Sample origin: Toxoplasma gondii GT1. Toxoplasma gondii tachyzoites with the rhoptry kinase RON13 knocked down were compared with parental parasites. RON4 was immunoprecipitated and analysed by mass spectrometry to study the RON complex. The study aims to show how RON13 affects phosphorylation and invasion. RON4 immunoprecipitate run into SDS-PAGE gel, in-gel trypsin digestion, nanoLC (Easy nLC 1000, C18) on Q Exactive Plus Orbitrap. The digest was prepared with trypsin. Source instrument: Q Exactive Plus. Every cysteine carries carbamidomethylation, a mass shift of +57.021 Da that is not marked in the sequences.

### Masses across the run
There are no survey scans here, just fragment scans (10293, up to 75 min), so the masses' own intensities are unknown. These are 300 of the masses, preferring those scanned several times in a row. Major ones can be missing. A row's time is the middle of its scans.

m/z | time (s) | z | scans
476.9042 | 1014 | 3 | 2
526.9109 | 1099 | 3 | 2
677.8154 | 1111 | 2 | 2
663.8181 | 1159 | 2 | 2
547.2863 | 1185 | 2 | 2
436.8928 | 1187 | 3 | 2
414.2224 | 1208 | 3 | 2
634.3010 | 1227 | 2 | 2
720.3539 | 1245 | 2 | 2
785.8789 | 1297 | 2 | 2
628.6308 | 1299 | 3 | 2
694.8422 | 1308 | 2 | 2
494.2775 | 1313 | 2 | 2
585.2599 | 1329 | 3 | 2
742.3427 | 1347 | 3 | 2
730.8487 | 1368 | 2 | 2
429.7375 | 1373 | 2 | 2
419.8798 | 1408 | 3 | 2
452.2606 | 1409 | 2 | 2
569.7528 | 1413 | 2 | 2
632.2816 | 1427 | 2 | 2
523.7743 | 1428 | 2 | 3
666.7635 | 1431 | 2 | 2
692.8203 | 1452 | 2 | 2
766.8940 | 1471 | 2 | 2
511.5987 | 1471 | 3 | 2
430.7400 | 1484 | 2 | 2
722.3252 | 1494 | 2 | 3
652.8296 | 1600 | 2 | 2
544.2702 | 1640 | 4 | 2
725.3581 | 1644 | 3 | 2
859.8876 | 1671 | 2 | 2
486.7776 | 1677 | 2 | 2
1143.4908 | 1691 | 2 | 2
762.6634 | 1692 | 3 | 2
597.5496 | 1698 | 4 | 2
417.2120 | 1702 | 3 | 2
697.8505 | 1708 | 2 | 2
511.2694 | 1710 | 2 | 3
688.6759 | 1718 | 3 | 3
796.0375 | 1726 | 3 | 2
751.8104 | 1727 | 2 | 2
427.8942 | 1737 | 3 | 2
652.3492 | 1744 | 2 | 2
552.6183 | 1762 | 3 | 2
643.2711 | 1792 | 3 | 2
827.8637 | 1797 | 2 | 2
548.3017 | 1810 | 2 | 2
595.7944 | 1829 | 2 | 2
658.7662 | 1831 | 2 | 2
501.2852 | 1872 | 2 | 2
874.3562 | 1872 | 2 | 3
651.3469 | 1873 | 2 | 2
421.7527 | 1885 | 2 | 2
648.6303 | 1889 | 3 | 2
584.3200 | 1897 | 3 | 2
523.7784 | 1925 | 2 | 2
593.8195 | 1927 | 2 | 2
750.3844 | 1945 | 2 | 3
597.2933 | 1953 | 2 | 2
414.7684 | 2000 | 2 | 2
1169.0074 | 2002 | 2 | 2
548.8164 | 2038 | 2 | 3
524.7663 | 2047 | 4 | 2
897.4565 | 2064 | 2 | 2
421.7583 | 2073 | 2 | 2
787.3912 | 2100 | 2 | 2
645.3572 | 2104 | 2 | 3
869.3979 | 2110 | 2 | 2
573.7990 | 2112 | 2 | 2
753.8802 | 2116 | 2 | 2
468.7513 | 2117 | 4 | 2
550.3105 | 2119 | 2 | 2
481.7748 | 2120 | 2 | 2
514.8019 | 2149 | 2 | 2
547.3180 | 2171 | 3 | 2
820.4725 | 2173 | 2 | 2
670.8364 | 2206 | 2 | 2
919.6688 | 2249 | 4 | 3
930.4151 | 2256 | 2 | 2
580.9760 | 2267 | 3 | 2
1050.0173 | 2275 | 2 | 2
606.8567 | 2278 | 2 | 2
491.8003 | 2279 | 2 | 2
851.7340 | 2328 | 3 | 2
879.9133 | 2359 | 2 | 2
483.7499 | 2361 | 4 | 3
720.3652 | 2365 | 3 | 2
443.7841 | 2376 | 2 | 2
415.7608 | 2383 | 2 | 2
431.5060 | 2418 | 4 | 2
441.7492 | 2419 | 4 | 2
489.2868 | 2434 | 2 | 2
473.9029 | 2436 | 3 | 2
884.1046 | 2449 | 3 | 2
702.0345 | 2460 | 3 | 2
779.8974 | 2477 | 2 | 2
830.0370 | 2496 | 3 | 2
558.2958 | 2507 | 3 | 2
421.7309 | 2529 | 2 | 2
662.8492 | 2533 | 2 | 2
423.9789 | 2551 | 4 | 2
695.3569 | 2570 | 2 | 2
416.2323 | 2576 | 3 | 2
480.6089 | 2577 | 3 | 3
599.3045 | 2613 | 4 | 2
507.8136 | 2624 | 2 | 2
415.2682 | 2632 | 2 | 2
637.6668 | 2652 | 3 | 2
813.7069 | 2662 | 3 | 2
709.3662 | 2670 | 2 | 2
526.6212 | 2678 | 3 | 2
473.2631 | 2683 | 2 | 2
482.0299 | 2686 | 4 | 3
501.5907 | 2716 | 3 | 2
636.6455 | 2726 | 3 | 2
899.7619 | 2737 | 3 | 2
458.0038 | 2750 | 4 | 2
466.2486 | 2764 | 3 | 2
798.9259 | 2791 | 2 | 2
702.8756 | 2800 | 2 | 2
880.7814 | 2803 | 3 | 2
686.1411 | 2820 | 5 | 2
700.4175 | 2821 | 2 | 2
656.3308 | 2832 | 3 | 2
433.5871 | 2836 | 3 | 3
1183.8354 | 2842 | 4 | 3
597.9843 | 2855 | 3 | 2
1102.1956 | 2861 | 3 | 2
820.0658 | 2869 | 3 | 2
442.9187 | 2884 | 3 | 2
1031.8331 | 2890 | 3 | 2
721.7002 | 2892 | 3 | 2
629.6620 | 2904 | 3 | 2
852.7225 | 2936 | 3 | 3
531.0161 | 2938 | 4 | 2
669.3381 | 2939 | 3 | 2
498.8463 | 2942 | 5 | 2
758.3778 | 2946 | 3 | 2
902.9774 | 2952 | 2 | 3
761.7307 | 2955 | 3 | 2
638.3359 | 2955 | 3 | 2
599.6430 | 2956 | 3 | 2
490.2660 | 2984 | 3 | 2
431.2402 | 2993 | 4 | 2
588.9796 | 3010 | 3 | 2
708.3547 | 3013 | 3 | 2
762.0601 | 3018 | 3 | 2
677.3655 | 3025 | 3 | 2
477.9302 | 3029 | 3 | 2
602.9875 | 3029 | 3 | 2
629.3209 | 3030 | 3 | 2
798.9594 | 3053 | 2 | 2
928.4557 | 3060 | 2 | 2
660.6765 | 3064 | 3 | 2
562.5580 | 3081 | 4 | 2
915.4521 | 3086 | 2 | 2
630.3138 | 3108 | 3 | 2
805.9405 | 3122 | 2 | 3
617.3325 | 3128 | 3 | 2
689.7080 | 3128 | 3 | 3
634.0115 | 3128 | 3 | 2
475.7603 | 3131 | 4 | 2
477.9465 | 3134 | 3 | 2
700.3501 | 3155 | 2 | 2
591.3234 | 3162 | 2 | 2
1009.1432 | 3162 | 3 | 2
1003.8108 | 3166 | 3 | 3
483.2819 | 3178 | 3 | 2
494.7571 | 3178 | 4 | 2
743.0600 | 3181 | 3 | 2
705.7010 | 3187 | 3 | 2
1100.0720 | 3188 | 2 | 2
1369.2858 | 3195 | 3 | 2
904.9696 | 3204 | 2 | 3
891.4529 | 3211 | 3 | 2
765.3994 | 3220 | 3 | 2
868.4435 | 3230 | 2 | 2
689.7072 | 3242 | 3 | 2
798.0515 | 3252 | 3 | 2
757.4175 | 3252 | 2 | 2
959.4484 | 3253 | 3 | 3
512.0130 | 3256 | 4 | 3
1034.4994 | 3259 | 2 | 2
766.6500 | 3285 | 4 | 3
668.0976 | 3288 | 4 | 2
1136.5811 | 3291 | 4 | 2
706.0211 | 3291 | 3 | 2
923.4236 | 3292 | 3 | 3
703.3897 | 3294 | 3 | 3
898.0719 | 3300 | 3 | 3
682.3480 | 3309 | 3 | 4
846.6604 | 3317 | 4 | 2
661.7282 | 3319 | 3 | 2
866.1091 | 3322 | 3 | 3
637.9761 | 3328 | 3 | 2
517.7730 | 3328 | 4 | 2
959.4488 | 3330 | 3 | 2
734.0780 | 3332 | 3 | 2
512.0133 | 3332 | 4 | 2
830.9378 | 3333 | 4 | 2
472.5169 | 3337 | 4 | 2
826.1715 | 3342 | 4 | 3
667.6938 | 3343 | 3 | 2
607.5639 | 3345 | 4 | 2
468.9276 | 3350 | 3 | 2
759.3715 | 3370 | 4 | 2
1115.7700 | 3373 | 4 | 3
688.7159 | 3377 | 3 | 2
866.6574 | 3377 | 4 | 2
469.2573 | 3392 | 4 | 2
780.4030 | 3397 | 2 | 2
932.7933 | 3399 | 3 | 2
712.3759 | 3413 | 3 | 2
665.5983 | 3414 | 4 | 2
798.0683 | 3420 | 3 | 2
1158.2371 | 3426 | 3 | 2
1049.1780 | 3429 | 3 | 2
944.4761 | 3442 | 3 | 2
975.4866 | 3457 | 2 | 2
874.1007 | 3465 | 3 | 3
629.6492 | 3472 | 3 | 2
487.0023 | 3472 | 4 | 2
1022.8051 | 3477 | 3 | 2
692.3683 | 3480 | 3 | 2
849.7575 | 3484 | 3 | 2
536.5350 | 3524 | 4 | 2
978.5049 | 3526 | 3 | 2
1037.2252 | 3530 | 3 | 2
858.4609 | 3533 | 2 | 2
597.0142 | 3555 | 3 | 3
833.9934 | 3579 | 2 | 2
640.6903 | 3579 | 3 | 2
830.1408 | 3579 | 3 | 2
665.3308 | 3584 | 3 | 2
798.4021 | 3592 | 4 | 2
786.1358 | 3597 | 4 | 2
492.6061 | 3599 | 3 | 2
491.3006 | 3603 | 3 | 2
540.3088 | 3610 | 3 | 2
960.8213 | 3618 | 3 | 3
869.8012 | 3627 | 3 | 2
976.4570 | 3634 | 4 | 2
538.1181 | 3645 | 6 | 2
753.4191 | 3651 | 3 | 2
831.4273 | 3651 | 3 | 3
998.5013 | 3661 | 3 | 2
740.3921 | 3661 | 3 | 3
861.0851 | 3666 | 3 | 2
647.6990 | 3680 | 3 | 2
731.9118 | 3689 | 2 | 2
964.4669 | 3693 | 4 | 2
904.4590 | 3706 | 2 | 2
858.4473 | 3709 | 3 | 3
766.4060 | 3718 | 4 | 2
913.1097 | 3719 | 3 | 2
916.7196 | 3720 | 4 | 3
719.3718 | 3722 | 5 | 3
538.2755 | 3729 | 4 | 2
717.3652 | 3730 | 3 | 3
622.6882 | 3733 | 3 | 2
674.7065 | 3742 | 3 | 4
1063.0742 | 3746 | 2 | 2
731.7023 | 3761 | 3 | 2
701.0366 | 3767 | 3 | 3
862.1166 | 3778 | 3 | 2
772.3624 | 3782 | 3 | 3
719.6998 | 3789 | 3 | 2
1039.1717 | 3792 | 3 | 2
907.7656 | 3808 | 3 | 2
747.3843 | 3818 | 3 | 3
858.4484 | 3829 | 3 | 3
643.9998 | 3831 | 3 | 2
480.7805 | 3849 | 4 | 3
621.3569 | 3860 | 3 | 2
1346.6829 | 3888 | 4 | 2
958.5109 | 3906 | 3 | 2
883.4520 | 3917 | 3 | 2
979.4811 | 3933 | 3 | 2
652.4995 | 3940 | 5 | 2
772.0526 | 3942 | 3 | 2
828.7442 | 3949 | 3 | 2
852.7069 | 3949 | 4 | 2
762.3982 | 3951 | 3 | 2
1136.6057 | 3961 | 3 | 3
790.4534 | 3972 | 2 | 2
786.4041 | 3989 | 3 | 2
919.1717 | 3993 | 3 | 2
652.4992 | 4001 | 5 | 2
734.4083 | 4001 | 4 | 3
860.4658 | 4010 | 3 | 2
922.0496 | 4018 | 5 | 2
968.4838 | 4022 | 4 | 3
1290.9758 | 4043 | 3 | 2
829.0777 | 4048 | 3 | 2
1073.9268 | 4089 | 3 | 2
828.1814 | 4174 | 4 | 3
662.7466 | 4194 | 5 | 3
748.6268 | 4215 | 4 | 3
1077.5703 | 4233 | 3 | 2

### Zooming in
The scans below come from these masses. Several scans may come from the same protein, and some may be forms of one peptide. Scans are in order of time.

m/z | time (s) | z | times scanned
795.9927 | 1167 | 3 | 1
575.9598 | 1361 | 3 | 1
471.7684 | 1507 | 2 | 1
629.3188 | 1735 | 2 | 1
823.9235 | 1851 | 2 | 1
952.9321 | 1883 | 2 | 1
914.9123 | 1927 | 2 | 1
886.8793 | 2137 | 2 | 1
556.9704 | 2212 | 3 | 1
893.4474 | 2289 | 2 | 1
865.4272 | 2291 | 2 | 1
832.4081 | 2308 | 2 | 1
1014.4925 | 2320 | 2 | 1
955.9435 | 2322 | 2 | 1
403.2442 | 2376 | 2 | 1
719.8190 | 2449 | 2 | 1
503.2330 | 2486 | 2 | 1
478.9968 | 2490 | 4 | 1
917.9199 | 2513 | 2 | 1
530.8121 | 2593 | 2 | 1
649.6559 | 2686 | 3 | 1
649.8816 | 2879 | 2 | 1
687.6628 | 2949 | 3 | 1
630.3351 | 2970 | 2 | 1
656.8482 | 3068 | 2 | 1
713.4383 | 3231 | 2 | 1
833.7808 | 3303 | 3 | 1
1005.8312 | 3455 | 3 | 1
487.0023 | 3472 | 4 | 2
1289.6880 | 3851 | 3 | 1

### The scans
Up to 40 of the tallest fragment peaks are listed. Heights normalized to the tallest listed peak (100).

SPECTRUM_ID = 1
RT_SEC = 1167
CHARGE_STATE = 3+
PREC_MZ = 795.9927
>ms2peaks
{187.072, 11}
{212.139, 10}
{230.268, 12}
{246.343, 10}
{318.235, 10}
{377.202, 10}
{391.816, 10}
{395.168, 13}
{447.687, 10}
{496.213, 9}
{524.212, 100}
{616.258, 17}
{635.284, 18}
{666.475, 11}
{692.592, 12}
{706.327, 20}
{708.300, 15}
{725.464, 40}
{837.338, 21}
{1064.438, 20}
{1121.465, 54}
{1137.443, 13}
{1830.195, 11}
Candidate sequences:
1) HADAEPSEGGGEQGGDDAAEETEK 90%
What each peak is:
mz,ion
187.072,internal-AD
377.202,y3
395.168,b4
447.687,b9^2
496.213,a5
524.212,b5
616.258,y12-H2O^2
635.284,y5
706.327,y6
708.300,b7
837.338,b8
1064.438,y10
1121.465,y11
1137.443,b12

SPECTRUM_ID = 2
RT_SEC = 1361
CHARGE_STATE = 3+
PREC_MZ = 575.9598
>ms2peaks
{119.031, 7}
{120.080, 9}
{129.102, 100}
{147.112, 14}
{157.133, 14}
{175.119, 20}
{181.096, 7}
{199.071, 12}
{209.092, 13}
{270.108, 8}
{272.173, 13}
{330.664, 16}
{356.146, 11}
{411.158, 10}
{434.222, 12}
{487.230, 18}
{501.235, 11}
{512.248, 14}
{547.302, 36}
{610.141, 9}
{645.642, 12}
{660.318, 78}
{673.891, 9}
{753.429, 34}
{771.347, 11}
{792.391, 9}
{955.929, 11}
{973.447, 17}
Candidate sequences:
1) KIPTAAGNPSEPEEASK 90%
What each peak is:
mz,ion
129.102,y1-H2O
147.112,y1
330.664,y6^2
356.146,internal-EPE
434.222,y4
487.230,y9^2
512.248,internal-PTAAGN
660.318,y6
753.429,b8
771.347,y7-H2O
973.447,y9

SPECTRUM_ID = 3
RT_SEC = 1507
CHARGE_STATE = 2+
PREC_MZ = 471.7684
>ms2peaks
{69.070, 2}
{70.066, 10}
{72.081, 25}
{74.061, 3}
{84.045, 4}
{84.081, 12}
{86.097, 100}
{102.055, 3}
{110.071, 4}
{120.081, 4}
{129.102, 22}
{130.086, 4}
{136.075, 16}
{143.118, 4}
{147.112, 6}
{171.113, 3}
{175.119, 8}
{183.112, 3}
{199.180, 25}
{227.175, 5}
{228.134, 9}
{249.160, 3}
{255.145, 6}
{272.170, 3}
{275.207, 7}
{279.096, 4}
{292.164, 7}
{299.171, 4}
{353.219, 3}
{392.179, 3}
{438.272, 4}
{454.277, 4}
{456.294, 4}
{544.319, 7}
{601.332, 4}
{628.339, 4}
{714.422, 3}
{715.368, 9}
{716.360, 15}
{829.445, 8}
Candidate sequences:
1) ILDYYKK 99%
What each peak is:
mz,ion
84.081,Imm-K-NH3
86.097,Imm-L/I
129.102,y1-H2O
130.086,y1-NH3
136.075,Imm-Y
147.112,y1
199.180,a2
227.175,b2
275.207,y2
279.096,internal-DY
292.164,internal-YK
392.179,internal-LDY
438.272,y3
601.332,y4
716.360,y5
829.445,y6

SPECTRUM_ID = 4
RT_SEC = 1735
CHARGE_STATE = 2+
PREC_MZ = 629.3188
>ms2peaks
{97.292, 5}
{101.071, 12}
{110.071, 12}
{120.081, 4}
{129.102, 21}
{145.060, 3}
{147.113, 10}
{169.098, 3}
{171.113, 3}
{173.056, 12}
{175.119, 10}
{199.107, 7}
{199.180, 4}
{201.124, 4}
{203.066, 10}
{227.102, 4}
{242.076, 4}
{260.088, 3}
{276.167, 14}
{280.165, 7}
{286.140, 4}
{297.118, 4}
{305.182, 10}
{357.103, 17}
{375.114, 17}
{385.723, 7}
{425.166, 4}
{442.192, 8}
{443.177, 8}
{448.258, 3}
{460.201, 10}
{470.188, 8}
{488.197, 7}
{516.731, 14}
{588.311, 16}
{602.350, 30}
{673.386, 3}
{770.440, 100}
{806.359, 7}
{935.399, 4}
Candidate sequences:
1) GDSDLPAPTVSAK 99%
What each peak is:
mz,ion
129.102,y1-H2O
145.060,a2
147.113,y1
169.098,internal-PA
171.113,internal-PT-CO
173.056,b2
199.107,internal-PT
201.124,y2-NH3
203.066,internal-DS
242.076,b3-H2O
260.088,b3
305.182,y3
357.103,b4-H2O
375.114,b4
385.723,y8^2
460.201,a5
470.188,b5-H2O
488.197,b5
602.350,y6
673.386,y7
770.440,y8

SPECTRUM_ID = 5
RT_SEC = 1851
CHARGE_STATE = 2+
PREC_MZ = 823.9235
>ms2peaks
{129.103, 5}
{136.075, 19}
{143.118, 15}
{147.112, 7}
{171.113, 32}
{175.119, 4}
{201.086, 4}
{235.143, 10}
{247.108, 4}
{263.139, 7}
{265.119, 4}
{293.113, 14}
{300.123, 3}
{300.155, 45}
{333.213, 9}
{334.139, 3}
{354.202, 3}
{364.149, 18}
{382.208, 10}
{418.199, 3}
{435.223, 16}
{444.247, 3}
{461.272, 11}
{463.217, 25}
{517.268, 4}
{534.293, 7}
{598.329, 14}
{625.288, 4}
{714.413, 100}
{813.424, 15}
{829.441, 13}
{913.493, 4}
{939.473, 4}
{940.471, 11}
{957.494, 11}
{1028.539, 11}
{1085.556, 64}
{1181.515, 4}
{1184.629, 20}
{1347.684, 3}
Candidate sequences:
1) VAEYVGAQDPGVQSVK 99%
What each peak is:
mz,ion
129.103,y1-H2O
136.075,Imm-Y
143.118,a2
147.112,y1
171.113,b2
201.086,internal-AE
235.143,internal-YV-CO
263.139,internal-YV
265.119,internal-EY-CO
293.113,internal-EY
300.155,b3
333.213,y3
364.149,internal-AEY
382.208,internal-PGVQ
435.223,a4
444.247,y4-NH3
461.272,y4
463.217,b4
714.413,y7
829.441,y8
940.471,y9-NH3
957.494,y9
1028.539,y10
1085.556,y11
1184.629,y12
1347.684,y13

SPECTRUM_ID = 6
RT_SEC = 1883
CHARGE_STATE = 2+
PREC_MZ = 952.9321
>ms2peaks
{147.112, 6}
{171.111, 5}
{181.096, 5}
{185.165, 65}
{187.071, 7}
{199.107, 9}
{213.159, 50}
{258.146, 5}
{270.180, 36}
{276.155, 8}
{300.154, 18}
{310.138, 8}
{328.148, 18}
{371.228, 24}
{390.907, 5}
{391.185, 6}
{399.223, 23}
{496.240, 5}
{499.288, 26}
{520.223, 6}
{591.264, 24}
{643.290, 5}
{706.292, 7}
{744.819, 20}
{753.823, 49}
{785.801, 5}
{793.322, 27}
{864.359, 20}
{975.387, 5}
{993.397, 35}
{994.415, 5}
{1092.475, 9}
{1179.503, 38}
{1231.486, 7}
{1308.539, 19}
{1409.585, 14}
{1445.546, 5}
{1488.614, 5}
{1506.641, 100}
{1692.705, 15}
Candidate sequences:
1) VLGEPTESVEASDAEDEK 99%
What each peak is:
mz,ion
147.112,y1
171.111,internal-LG
181.096,internal-PT-H2O
185.165,a2
187.071,internal-GE
199.107,internal-PT
213.159,b2
258.146,y2-H2O
270.180,b3
276.155,y2
300.154,internal-LGE
310.138,internal-EPT-H2O
328.148,internal-EPT
371.228,a4
391.185,y3
399.223,b4
520.223,y4
591.264,y5
643.290,internal-PTESVE
706.292,y6
744.819,y14-H2O^2
753.823,y14^2
793.322,y7
864.359,y8
975.387,y9-H2O
993.397,y9
1092.475,y10
1179.503,y11
1308.539,y12
1409.585,y13
1488.614,y14-H2O
1506.641,y14
1692.705,y16

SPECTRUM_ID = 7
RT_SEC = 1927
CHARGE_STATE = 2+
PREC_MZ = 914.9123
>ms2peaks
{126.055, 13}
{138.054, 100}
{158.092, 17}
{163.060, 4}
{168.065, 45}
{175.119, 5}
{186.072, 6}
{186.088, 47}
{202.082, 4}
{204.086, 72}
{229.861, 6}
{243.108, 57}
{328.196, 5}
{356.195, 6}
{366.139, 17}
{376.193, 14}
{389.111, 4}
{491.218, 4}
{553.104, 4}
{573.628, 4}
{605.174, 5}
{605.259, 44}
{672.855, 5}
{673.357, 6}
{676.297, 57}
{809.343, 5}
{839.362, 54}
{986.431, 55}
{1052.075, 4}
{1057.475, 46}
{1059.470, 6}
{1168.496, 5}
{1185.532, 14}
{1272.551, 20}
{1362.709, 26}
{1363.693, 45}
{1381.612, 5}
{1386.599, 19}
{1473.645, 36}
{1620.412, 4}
Candidate sequences:
1) NAGLSNSQAFYAGGDNSR 99%
What each peak is:
mz,ion
158.092,a2
175.119,y1
186.088,b2
202.082,internal-SN
243.108,b3
328.196,a4
356.195,b4
376.193,y3
491.218,y4
605.259,y6
676.297,y7
839.362,y8
986.431,y9
1057.475,y10
1168.496,y11-NH3
1185.532,y11
1272.551,y12
1386.599,y13
1473.645,y14

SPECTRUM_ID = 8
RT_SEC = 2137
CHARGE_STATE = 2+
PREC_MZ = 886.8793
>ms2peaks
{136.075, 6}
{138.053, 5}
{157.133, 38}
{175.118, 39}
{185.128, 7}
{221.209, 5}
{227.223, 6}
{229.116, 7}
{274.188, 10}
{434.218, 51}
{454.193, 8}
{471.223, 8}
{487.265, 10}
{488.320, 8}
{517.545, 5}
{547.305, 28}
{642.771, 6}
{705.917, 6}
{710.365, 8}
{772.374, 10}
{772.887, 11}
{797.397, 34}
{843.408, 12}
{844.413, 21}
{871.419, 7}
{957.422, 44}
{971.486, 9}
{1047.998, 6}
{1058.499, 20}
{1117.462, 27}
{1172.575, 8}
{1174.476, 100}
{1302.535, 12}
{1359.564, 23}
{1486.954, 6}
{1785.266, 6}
Candidate sequences:
1) ALDNGQGCCSYLCVR 99%
What each peak is:
mz,ion
136.075,Imm-Y
157.133,a2
175.118,y1
185.128,b2
229.116,internal-LD
274.188,y2
434.218,y3
454.193,b5-NH3
471.223,b5
547.305,y4
642.771,y10-H2O^2
710.365,y5
797.397,y6
957.422,y7
1117.462,y8
1174.476,y9
1302.535,y10
1359.564,y11

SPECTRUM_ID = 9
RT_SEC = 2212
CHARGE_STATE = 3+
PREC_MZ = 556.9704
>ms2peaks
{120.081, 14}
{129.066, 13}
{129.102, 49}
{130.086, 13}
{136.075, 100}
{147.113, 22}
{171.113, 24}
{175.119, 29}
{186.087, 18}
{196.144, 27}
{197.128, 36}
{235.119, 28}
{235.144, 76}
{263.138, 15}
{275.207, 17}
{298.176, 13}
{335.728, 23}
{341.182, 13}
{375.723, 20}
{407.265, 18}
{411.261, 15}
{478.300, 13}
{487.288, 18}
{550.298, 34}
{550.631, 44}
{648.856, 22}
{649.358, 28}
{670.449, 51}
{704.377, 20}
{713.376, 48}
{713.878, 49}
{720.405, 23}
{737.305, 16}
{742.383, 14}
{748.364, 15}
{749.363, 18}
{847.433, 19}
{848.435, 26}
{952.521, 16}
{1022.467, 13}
Candidate sequences:
1) YVPHDATTNPSLLLK 60%
2) another sequence or form 40%
What each peak is:
mz,ion
129.102,y1-H2O
130.086,y1-NH3
136.075,Imm-Y
147.113,y1
235.144,a2
263.138,b2
298.176,internal-PSL
335.728,y6^2
411.261,internal-PSLL
670.449,y6

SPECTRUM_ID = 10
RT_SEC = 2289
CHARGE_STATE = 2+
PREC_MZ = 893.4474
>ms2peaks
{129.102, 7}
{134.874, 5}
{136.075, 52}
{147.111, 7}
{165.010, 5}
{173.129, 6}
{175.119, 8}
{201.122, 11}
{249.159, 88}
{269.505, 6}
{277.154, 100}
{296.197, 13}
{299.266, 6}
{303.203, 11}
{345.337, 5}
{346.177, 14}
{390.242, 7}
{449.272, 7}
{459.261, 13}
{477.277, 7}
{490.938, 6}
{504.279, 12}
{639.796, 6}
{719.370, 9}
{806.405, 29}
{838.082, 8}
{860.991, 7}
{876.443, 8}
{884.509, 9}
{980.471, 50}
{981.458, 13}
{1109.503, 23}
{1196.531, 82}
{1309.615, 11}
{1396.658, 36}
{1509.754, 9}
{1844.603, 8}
Candidate sequences:
1) YLLSLSESSSSQSNGVK 99%
What each peak is:
mz,ion
129.102,y1-H2O
136.075,Imm-Y
147.111,y1
173.129,internal-LS-CO
201.122,internal-LS
249.159,a2
277.154,b2
303.203,y3
390.242,b3
459.261,b4-H2O
477.277,b4
504.279,y5
719.370,y7
806.405,y8
980.471,y10
1109.503,y11
1196.531,y12
1309.615,y13
1396.658,y14
1509.754,y15

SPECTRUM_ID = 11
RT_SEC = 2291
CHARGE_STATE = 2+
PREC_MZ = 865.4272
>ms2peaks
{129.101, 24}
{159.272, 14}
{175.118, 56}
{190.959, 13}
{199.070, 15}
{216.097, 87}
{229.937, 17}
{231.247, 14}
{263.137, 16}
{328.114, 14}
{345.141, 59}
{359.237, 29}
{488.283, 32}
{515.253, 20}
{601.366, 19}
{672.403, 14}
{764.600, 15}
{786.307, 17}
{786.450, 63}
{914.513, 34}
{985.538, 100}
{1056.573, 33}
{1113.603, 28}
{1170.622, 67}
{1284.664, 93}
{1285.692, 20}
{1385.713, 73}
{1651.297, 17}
Candidate sequences:
1) TNETNGGAAQNALEALR 99%
What each peak is:
mz,ion
175.118,y1
199.070,b2-NH3
216.097,b2
328.114,b3-NH3
345.141,b3
359.237,y3
488.283,y4
601.366,y5
672.403,y6
786.450,y7
914.513,y8
985.538,y9
1056.573,y10
1113.603,y11
1170.622,y12
1284.664,y13
1385.713,y14

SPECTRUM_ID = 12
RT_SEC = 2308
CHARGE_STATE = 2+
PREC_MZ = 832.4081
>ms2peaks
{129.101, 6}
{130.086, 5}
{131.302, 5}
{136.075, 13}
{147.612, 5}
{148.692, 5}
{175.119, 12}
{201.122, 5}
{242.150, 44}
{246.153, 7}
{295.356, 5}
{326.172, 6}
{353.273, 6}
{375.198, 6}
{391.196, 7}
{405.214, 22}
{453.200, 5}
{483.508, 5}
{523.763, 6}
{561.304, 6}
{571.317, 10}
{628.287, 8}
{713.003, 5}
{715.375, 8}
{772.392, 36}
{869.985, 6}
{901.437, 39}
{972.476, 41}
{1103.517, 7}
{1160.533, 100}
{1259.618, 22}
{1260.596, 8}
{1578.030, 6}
Candidate sequences:
1) GAIYVGMAEGGSPVEAR 99%
What each peak is:
mz,ion
136.075,Imm-Y
175.119,y1
242.150,b3
246.153,y2
326.172,internal-PVE
375.198,y3
405.214,b4
561.304,b6
571.317,y5
715.375,y7
772.392,y8
901.437,y9
972.476,y10
1103.517,y11
1160.533,y12
1259.618,y13

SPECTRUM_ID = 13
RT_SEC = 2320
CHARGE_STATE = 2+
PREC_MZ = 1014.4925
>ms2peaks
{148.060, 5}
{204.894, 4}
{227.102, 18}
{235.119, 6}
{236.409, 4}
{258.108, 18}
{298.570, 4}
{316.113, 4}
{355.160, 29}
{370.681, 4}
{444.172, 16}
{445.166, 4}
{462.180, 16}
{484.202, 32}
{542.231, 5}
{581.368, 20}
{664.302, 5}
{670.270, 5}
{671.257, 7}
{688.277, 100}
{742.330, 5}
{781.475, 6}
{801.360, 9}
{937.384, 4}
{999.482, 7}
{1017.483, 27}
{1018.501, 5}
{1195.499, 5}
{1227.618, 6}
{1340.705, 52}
Candidate sequences:
1) STDAGQSLKEPLLPEQEGE 90%
What each peak is:
mz,ion
148.060,y1
227.102,internal-EP
258.108,internal-EQ
316.113,y3-H2O
355.160,internal-PEQ
444.172,y4-H2O
462.180,y4
484.202,internal-PEQE
670.270,y6-H2O
688.277,y6
742.330,b8-H2O
801.360,y7
1017.483,b10
1227.618,b12
1340.705,b13

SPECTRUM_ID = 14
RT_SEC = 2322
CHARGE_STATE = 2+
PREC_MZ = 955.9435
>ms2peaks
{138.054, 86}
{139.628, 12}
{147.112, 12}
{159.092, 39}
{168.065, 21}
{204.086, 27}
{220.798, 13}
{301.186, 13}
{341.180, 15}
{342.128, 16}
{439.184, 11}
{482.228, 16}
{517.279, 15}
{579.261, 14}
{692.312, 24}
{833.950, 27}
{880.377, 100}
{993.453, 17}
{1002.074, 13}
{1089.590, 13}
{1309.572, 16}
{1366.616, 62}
Candidate sequences:
1) VTTGWGTNTIGMSEEEAK 90%
What each peak is:
mz,ion
147.112,y1
159.092,Imm-W
341.180,b4-H2O
692.312,y6
880.377,y8
993.453,y9
1309.572,y12
1366.616,y13

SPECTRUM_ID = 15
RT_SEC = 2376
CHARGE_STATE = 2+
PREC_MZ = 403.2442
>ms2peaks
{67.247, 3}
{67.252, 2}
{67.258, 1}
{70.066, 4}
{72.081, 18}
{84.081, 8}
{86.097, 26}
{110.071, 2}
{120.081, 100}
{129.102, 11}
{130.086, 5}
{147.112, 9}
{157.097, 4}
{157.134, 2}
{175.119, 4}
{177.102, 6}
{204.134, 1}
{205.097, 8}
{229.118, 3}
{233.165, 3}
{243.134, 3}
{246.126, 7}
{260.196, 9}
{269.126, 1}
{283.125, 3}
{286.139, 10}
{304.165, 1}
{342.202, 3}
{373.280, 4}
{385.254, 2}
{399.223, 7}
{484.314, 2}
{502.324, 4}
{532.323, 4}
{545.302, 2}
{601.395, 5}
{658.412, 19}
Candidate sequences:
1) FGVEILK 99%
What each peak is:
mz,ion
72.081,Imm-V
84.081,Imm-K-NH3
86.097,Imm-L/I
120.081,Imm-F
129.102,y1-H2O
130.086,y1-NH3
147.112,y1
157.097,internal-GV
177.102,a2
205.097,b2
229.118,internal-VE
243.134,internal-EI
260.196,y2
286.139,internal-GVE
304.165,b3
342.202,internal-VEI
373.280,y3
399.223,internal-GVEI
484.314,y4-H2O
502.324,y4
601.395,y5
658.412,y6

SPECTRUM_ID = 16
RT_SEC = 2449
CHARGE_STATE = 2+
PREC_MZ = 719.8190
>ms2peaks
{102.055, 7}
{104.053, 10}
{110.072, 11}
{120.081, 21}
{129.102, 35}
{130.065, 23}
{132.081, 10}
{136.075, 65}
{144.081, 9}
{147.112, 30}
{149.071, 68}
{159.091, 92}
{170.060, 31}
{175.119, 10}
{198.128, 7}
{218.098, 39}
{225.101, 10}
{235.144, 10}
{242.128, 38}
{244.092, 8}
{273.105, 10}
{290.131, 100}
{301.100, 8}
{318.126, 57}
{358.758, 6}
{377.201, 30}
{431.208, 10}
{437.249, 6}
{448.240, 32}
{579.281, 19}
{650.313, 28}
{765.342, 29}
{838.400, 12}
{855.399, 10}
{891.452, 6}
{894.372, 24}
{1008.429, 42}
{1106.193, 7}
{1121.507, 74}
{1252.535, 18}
Candidate sequences:
1) WMLNEDAMATEK 99%
What each peak is:
mz,ion
102.055,Imm-E
104.053,Imm-M
129.102,y1-H2O
147.112,y1
159.091,Imm-W
244.092,internal-NE
290.131,a2
318.126,b2
377.201,y3
431.208,b3
448.240,y4
579.281,y5
650.313,y6
765.342,y7
894.372,y8
1008.429,y9
1121.507,y10
1252.535,y11

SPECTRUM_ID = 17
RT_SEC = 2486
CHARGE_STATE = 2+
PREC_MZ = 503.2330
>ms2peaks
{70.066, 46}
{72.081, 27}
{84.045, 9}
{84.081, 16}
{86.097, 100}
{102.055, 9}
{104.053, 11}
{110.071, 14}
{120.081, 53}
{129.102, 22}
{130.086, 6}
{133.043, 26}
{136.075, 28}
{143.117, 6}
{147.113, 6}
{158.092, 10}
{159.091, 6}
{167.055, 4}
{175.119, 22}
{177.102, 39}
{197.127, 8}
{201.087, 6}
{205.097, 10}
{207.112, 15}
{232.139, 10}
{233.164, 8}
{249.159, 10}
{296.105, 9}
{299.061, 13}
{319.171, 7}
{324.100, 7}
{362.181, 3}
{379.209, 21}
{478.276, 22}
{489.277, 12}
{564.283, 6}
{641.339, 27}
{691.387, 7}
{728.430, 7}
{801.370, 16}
Candidate sequences:
1) GFCYVFGR 99%
What each peak is:
mz,ion
72.081,Imm-V
120.081,Imm-F
133.043,Imm-C(cam)
136.075,Imm-Y
158.092,y1-NH3
175.119,y1
177.102,a2
205.097,b2
232.139,y2
296.105,internal-CY-CO
324.100,internal-CY
362.181,y3-NH3
379.209,y3
478.276,y4
641.339,y5
801.370,y6

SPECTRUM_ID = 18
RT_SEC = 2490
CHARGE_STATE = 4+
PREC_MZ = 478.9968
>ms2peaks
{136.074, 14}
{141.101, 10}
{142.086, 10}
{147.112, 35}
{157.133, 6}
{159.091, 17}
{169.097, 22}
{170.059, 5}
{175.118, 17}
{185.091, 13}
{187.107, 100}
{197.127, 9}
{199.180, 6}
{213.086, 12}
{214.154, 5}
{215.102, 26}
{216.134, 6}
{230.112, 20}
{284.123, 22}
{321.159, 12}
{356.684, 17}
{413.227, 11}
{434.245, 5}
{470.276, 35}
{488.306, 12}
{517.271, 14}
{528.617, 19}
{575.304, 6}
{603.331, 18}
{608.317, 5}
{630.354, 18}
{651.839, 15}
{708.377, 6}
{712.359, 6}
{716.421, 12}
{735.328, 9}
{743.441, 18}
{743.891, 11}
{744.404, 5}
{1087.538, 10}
Candidate sequences:
1) DVDPAISKFDIHDELAK 99%
What each peak is:
mz,ion
141.101,internal-PA-CO
147.112,y1
169.097,internal-PA
185.091,internal-DP-CO
187.107,a2
213.086,internal-DP
215.102,b2
216.134,internal-SK
284.123,internal-DPA
356.684,y6^2
413.227,y7^2
528.617,y14^3
575.304,y5
608.317,y10^2
651.839,y11^2
708.377,y12^2
712.359,y6
743.891,y13^2
1087.538,y9

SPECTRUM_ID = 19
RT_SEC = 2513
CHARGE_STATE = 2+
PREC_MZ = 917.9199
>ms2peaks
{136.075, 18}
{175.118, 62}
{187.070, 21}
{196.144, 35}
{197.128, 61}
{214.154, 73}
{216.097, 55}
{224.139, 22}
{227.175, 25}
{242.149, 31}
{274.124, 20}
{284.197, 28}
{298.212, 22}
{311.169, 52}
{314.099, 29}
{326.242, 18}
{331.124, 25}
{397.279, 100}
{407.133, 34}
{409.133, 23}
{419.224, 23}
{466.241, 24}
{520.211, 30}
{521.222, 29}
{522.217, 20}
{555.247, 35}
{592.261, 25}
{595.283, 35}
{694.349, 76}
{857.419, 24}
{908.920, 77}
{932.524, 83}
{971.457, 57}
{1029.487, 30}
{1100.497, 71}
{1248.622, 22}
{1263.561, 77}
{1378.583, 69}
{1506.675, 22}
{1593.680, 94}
Candidate sequences:
1) QLSQDYENYVEQYR 99%
What each peak is:
mz,ion
136.075,Imm-Y
175.118,y1
214.154,a2
216.097,internal-SQ
224.139,b2-H2O
242.149,b2
311.169,b3-H2O
331.124,internal-SQD
466.241,y3
555.247,b5-NH3
595.283,y4
694.349,y5
857.419,y6
908.920,precursor-H2O^2
971.457,y7
1100.497,y8
1263.561,y9
1378.583,y10
1593.680,y12

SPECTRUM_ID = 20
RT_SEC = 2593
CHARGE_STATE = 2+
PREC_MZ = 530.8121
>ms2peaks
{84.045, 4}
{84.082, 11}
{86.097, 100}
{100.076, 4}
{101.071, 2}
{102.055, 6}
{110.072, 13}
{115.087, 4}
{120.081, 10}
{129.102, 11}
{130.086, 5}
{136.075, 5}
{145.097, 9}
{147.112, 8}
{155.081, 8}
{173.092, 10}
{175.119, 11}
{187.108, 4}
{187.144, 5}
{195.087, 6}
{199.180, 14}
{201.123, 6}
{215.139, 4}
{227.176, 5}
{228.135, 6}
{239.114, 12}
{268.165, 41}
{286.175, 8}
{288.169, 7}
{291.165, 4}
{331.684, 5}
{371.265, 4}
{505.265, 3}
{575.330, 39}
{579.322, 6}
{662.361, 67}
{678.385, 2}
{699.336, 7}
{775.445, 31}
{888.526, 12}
Candidate sequences:
1) ATLISPFVGR 99%
What each peak is:
mz,ion
86.097,Imm-L/I
120.081,Imm-F
145.097,a2
155.081,b2-H2O
173.092,b2
175.119,y1
187.144,internal-TL-CO
199.180,internal-LI-CO
201.123,internal-IS
215.139,internal-TL
227.176,internal-LI
268.165,b3-H2O
286.175,b3
288.169,y5^2
331.684,y6^2
575.330,y5
662.361,y6
775.445,y7
888.526,y8

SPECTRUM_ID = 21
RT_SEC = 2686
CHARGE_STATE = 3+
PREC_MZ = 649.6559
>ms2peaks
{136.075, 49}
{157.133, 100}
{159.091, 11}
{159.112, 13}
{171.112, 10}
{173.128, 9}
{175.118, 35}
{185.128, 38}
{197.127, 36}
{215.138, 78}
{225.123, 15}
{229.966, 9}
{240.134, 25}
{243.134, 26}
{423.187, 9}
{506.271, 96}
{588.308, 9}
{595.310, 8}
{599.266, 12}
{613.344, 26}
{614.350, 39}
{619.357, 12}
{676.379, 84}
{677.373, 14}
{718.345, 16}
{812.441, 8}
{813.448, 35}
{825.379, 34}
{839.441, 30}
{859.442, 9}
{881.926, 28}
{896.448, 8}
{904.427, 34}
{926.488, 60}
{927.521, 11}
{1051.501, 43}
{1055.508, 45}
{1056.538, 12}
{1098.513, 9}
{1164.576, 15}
Candidate sequences:
1) AILTCSHLFWNNESVR 90%
What each peak is:
mz,ion
157.133,a2
159.091,Imm-W
175.118,y1
185.128,b2
718.345,y6
825.379,y13^2
881.926,y14^2
904.427,y7
1051.501,y8
1164.576,y9
Probable co-eluting peptide: ELESYGLPFSR [z=2] - b2 243.134, y4 506.271, y5 619.357, y6 676.379, y7 839.441, y9 1055.508

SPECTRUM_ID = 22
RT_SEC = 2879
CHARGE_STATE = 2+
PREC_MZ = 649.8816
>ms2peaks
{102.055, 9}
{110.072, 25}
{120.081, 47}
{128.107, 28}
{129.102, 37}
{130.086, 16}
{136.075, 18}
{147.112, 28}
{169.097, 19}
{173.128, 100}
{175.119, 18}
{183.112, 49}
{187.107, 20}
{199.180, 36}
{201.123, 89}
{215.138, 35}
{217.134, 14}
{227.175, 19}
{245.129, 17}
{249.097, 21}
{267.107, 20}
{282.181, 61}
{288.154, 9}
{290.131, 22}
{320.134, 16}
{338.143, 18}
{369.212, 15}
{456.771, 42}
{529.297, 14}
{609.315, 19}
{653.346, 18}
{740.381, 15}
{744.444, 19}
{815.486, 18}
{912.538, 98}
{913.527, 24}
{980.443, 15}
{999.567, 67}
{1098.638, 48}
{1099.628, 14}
Candidate sequences:
1) VTVSPALLEELK 99%
What each peak is:
mz,ion
102.055,Imm-E
129.102,y1-H2O
130.086,y1-NH3
147.112,y1
169.097,internal-PA
173.128,a2
183.112,b2-H2O
187.107,internal-VS
199.180,internal-LL-CO
201.123,b2
227.175,internal-LL
282.181,b3-H2O
288.154,internal-TVS
369.212,b4-H2O
456.771,y8^2
653.346,internal-PALLEE
744.444,y6
815.486,y7
912.538,y8
999.567,y9
1098.638,y10

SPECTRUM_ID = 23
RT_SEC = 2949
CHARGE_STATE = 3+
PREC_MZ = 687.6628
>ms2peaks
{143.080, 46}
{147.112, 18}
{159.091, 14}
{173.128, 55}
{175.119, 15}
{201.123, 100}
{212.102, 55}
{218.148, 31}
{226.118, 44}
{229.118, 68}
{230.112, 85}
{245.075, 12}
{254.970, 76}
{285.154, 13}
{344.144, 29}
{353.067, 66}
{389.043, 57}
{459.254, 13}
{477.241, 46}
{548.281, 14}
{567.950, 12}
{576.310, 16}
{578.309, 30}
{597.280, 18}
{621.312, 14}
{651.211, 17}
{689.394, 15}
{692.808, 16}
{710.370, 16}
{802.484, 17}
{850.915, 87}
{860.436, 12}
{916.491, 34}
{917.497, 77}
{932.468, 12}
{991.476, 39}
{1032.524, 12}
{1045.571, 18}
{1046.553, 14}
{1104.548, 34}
Candidate sequences:
1) AASMPQYAHLMDEAVEVAK 99%
What each peak is:
mz,ion
143.080,b2
147.112,y1
201.123,y2-NH3
212.102,b3-H2O
218.148,y2
230.112,b3
621.312,y11^2
850.915,y15^2
860.436,y8
991.476,y9
1104.548,y10

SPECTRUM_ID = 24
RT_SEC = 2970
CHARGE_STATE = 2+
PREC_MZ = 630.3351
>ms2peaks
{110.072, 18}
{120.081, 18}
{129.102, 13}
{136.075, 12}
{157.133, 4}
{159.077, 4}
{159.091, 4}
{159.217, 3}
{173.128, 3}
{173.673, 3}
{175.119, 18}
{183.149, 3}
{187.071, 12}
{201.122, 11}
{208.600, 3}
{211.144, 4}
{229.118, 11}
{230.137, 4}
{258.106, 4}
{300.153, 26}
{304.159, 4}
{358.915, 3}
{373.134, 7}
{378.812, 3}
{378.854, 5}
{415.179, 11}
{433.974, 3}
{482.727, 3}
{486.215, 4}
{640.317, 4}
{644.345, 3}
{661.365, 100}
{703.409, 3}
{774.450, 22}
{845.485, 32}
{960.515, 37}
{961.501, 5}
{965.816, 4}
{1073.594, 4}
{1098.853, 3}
Candidate sequences:
1) ADIDALPIFER 99%
What each peak is:
mz,ion
120.081,Imm-F
159.077,a2
175.119,y1
183.149,internal-LP-CO
187.071,b2
201.122,internal-DI-CO
211.144,internal-LP
229.118,internal-DI
300.153,b3
304.159,y2
415.179,b4
486.215,b5
644.345,y5-NH3
661.365,y5
774.450,y6
845.485,y7
960.515,y8
1073.594,y9

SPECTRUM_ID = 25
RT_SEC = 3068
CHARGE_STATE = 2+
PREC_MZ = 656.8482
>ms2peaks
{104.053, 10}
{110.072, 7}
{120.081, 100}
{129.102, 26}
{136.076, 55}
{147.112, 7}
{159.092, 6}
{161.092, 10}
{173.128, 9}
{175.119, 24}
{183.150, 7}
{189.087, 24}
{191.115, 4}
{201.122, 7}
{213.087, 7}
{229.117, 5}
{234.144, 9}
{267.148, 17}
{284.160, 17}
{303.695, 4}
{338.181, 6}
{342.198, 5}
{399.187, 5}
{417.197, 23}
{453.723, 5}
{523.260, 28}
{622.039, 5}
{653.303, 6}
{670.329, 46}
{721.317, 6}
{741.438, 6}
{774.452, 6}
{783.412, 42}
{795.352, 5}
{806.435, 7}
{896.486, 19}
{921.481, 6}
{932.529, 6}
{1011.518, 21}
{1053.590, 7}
Candidate sequences:
1) TSLDILFGQYR 99%
What each peak is:
mz,ion
120.081,Imm-F
136.076,Imm-Y
161.092,a2
173.128,internal-SL-CO
175.119,y1
189.087,b2
201.122,internal-SL
229.117,internal-LD
284.160,b3-H2O
338.181,y2
342.198,internal-LDI
399.187,b4-H2O
417.197,b4
523.260,y4
653.303,y5-NH3
670.329,y5
783.412,y6
1011.518,y8

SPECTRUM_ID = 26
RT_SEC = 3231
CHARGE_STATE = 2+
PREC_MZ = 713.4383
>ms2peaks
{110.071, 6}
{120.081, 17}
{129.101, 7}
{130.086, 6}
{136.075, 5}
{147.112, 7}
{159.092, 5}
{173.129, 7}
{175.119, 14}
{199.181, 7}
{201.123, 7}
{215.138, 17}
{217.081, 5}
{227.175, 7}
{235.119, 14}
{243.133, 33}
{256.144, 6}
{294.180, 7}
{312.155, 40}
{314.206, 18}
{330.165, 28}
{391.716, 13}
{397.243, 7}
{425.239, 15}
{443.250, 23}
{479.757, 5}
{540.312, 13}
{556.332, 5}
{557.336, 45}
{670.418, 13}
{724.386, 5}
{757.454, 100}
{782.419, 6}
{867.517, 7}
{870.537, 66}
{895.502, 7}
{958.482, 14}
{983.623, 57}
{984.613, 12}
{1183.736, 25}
Candidate sequences:
1) IESILISLPLTAR 99%
What each peak is:
mz,ion
173.129,internal-SI-CO
175.119,y1
199.181,internal-IL-CO
201.123,internal-SI
215.138,a2
217.081,internal-ES
227.175,internal-IL
243.133,b2
312.155,b3-H2O
314.206,internal-SIL
330.165,b3
425.239,b4-H2O
443.250,b4
540.312,y5-NH3
556.332,b5
557.336,y5
670.418,y6
757.454,y7
870.537,y8
983.623,y9
1183.736,y11

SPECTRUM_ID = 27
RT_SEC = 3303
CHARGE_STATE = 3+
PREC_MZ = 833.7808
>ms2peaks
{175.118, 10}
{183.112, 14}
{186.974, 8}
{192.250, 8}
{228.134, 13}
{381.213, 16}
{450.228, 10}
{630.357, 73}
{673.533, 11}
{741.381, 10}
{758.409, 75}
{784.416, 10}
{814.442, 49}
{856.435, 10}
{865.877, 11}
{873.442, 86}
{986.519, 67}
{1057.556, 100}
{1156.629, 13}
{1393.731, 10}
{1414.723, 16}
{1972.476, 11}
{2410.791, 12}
Candidate sequences:
1) QVAVSMVSAVLGSNVALDQPSALSR 90%
What each peak is:
mz,ion
175.118,y1
228.134,b2
381.213,b4-NH3
630.357,y6
741.381,y7-NH3
758.409,y7
873.442,b9
986.519,y9
1057.556,y10
1156.629,y11
1414.723,y14

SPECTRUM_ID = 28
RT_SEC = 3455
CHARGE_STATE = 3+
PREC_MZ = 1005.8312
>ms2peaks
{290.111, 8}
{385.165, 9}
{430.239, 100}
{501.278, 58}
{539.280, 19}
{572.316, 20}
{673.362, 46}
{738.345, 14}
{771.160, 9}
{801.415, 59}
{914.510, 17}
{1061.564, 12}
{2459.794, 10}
Candidate sequences:
1) YGSVSYVPLVNDPDATEFFIQTAAPASR 90%
What each peak is:
mz,ion
290.111,b3-H2O
430.239,y4
501.278,y5
539.280,internal-PLVND
572.316,y6
673.362,y7
738.345,b7-H2O
801.415,y8
914.510,y9
1061.564,y10

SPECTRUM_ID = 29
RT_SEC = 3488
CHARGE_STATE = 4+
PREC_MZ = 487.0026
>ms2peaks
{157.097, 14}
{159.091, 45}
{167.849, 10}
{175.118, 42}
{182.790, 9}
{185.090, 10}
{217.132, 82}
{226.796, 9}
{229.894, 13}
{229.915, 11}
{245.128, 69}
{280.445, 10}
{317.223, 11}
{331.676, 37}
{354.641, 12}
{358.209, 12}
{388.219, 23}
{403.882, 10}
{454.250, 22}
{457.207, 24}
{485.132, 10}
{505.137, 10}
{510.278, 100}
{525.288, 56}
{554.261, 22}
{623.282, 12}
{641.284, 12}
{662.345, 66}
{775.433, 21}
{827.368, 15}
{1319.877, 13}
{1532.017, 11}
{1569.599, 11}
Candidate sequences:
1) SPPPFDWVPFLHAAAHR 99%
What each peak is:
mz,ion
157.097,a2
159.091,Imm-W
175.118,y1
185.090,b2
217.132,internal-PF-CO
245.128,internal-PF
331.676,y6^2
358.209,internal-PFL
388.219,y7^2
454.250,y4
457.207,internal-PPFD
510.278,y9^2
525.288,y5
554.261,internal-PPPFD
623.282,b6-H2O
641.284,b6
662.345,y6
775.433,y7
827.368,b7

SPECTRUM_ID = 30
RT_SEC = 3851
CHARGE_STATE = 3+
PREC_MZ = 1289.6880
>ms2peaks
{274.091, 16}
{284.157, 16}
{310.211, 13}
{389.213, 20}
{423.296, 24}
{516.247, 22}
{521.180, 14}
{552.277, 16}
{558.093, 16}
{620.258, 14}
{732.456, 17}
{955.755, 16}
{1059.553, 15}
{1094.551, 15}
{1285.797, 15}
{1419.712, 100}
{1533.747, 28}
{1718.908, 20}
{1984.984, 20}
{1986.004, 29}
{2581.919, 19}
Candidate sequences:
1) VISSSGSDVPLVLLPVSMTPAVALNPEVQSVDLYGNAK 60%
2) another sequence or form 40%
What each peak is:
mz,ion
310.211,internal-VPL
389.213,y4
423.296,internal-PLVL
516.247,internal-PVSMT
552.277,y5
1094.551,y10
1419.712,y13
1533.747,y14

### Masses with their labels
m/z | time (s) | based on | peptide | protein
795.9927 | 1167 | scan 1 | HADAEPSEGGGEQGGDDAAEETEK | Uncharacterized protein (S7W2A2)
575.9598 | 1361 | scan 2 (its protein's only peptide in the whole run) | KIPTAAGNPSEPEEASK | PWWP domain-containing protein (S7UWV8) (rests on one peptide)
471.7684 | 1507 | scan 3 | ILDYYKK | transaldolase (S7V2K7)
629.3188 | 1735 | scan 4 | GDSDLPAPTVSAK | Vacuolar protein sorting-associated protein 35 (S7USD8)
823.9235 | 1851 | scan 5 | VAEYVGAQDPGVQSVK | transaldolase (S7V2K7)
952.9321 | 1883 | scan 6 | VLGEPTESVEASDAEDEK | transaldolase (S7V2K7)
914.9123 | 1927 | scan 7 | NAGLSNSQAFYAGGDNSR | C2H2-type domain-containing protein (S7UIR1)
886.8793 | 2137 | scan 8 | ALDNGQGCCSYLCVR | Transmembrane protein (S7VWD6)
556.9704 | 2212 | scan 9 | YVPHDATTNPSLLLK (uncertain) | transaldolase (S7V2K7), if the peptide is right
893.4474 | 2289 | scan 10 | YLLSLSESSSSQSNGVK | Vacuolar protein sorting-associated protein 35 (S7USD8)
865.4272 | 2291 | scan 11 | TNETNGGAAQNALEALR | transaldolase (S7V2K7)
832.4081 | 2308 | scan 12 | GAIYVGMAEGGSPVEAR | C2H2-type domain-containing protein (S7UIR1)
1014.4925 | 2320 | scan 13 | STDAGQSLKEPLLPEQEGE | Transmembrane protein (S7VWD6)
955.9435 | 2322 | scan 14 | VTTGWGTNTIGMSEEEAK | Peptidase M20D, amidohydrolase (S7UP86)
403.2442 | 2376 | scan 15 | FGVEILK | transaldolase (S7V2K7)
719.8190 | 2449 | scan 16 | WMLNEDAMATEK | transaldolase (S7V2K7)
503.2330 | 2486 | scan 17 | GFCYVFGR | Putative polyphosphoinositide binding protein (A0A125YYL0)
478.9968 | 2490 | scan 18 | DVDPAISKFDIHDELAK | C2H2-type domain-containing protein (S7UIR1)
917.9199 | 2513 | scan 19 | QLSQDYENYVEQYR | C2H2-type domain-containing protein (S7UIR1)
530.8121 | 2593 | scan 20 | ATLISPFVGR | transaldolase (S7V2K7)
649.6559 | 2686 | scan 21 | AILTCSHLFWNNESVR | Vacuolar protein sorting-associated protein 35 (S7USD8)
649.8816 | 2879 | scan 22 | VTVSPALLEELK | transaldolase (S7V2K7)
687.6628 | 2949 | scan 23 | AASMPQYAHLMDEAVEVAK | transaldolase (S7V2K7)
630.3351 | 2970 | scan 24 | ADIDALPIFER | Peptidase M20D, amidohydrolase (S7UP86)
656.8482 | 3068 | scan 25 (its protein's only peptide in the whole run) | TSLDILFGQYR | Small nuclear ribonucleoprotein (A0A125YM13) (rests on one peptide)
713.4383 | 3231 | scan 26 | IESILISLPLTAR | coproporphyrinogen oxidase (S7UL33)
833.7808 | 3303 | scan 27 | QVAVSMVSAVLGSNVALDQPSALSR | Vacuolar protein sorting-associated protein 35 (S7USD8)
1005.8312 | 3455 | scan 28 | YGSVSYVPLVNDPDATEFFIQTAAPASR | Peptidase M20D, amidohydrolase (S7UP86)
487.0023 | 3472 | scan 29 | SPPPFDWVPFLHAAAHR | Transmembrane protein (S7VWD6)
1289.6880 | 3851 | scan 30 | VISSSGSDVPLVLLPVSMTPAVALNPEVQSVDLYGNAK (uncertain) | Transmembrane protein (S7VWD6), if the peptide is right

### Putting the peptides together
- Scans 3, 5, 6, 11, 15, 16, 20, 22 and 23: 9 peptides of transaldolase (TGGT1_229360, S7V2K7). These scans cover residues 204-220, 253-271, 302-308, 393-409, 415-430, 465-476, 485-502 and 513-524 of its 550 residues. Scan 9 may belong here too.
- Scans 4, 10, 21 and 27: 4 peptides of Vacuolar protein sorting-associated protein 35 (TGGT1_242660, S7USD8). These scans cover residues 333-349, 478-502, 599-611 and 725-740 of its 852 residues.
- Scans 7, 12, 18 and 19: 4 peptides of C2H2-type domain-containing protein (TGGT1_293630, S7UIR1). These scans cover residues 45-62, 117-130, 273-289 and 291-307 of its 811 residues.
- Scans 8, 13 and 29: 3 peptides of Transmembrane protein (TGGT1_305810, S7VWD6). These scans cover residues 92-123 and 389-407 of its 407 residues. Scan 30 may belong here too.
- Scans 14, 24 and 28: 3 peptides of Peptidase M20D, amidohydrolase (TGGT1_213520, S7UP86). These scans cover residues 126-143, 170-180 and 390-417 of its 514 residues.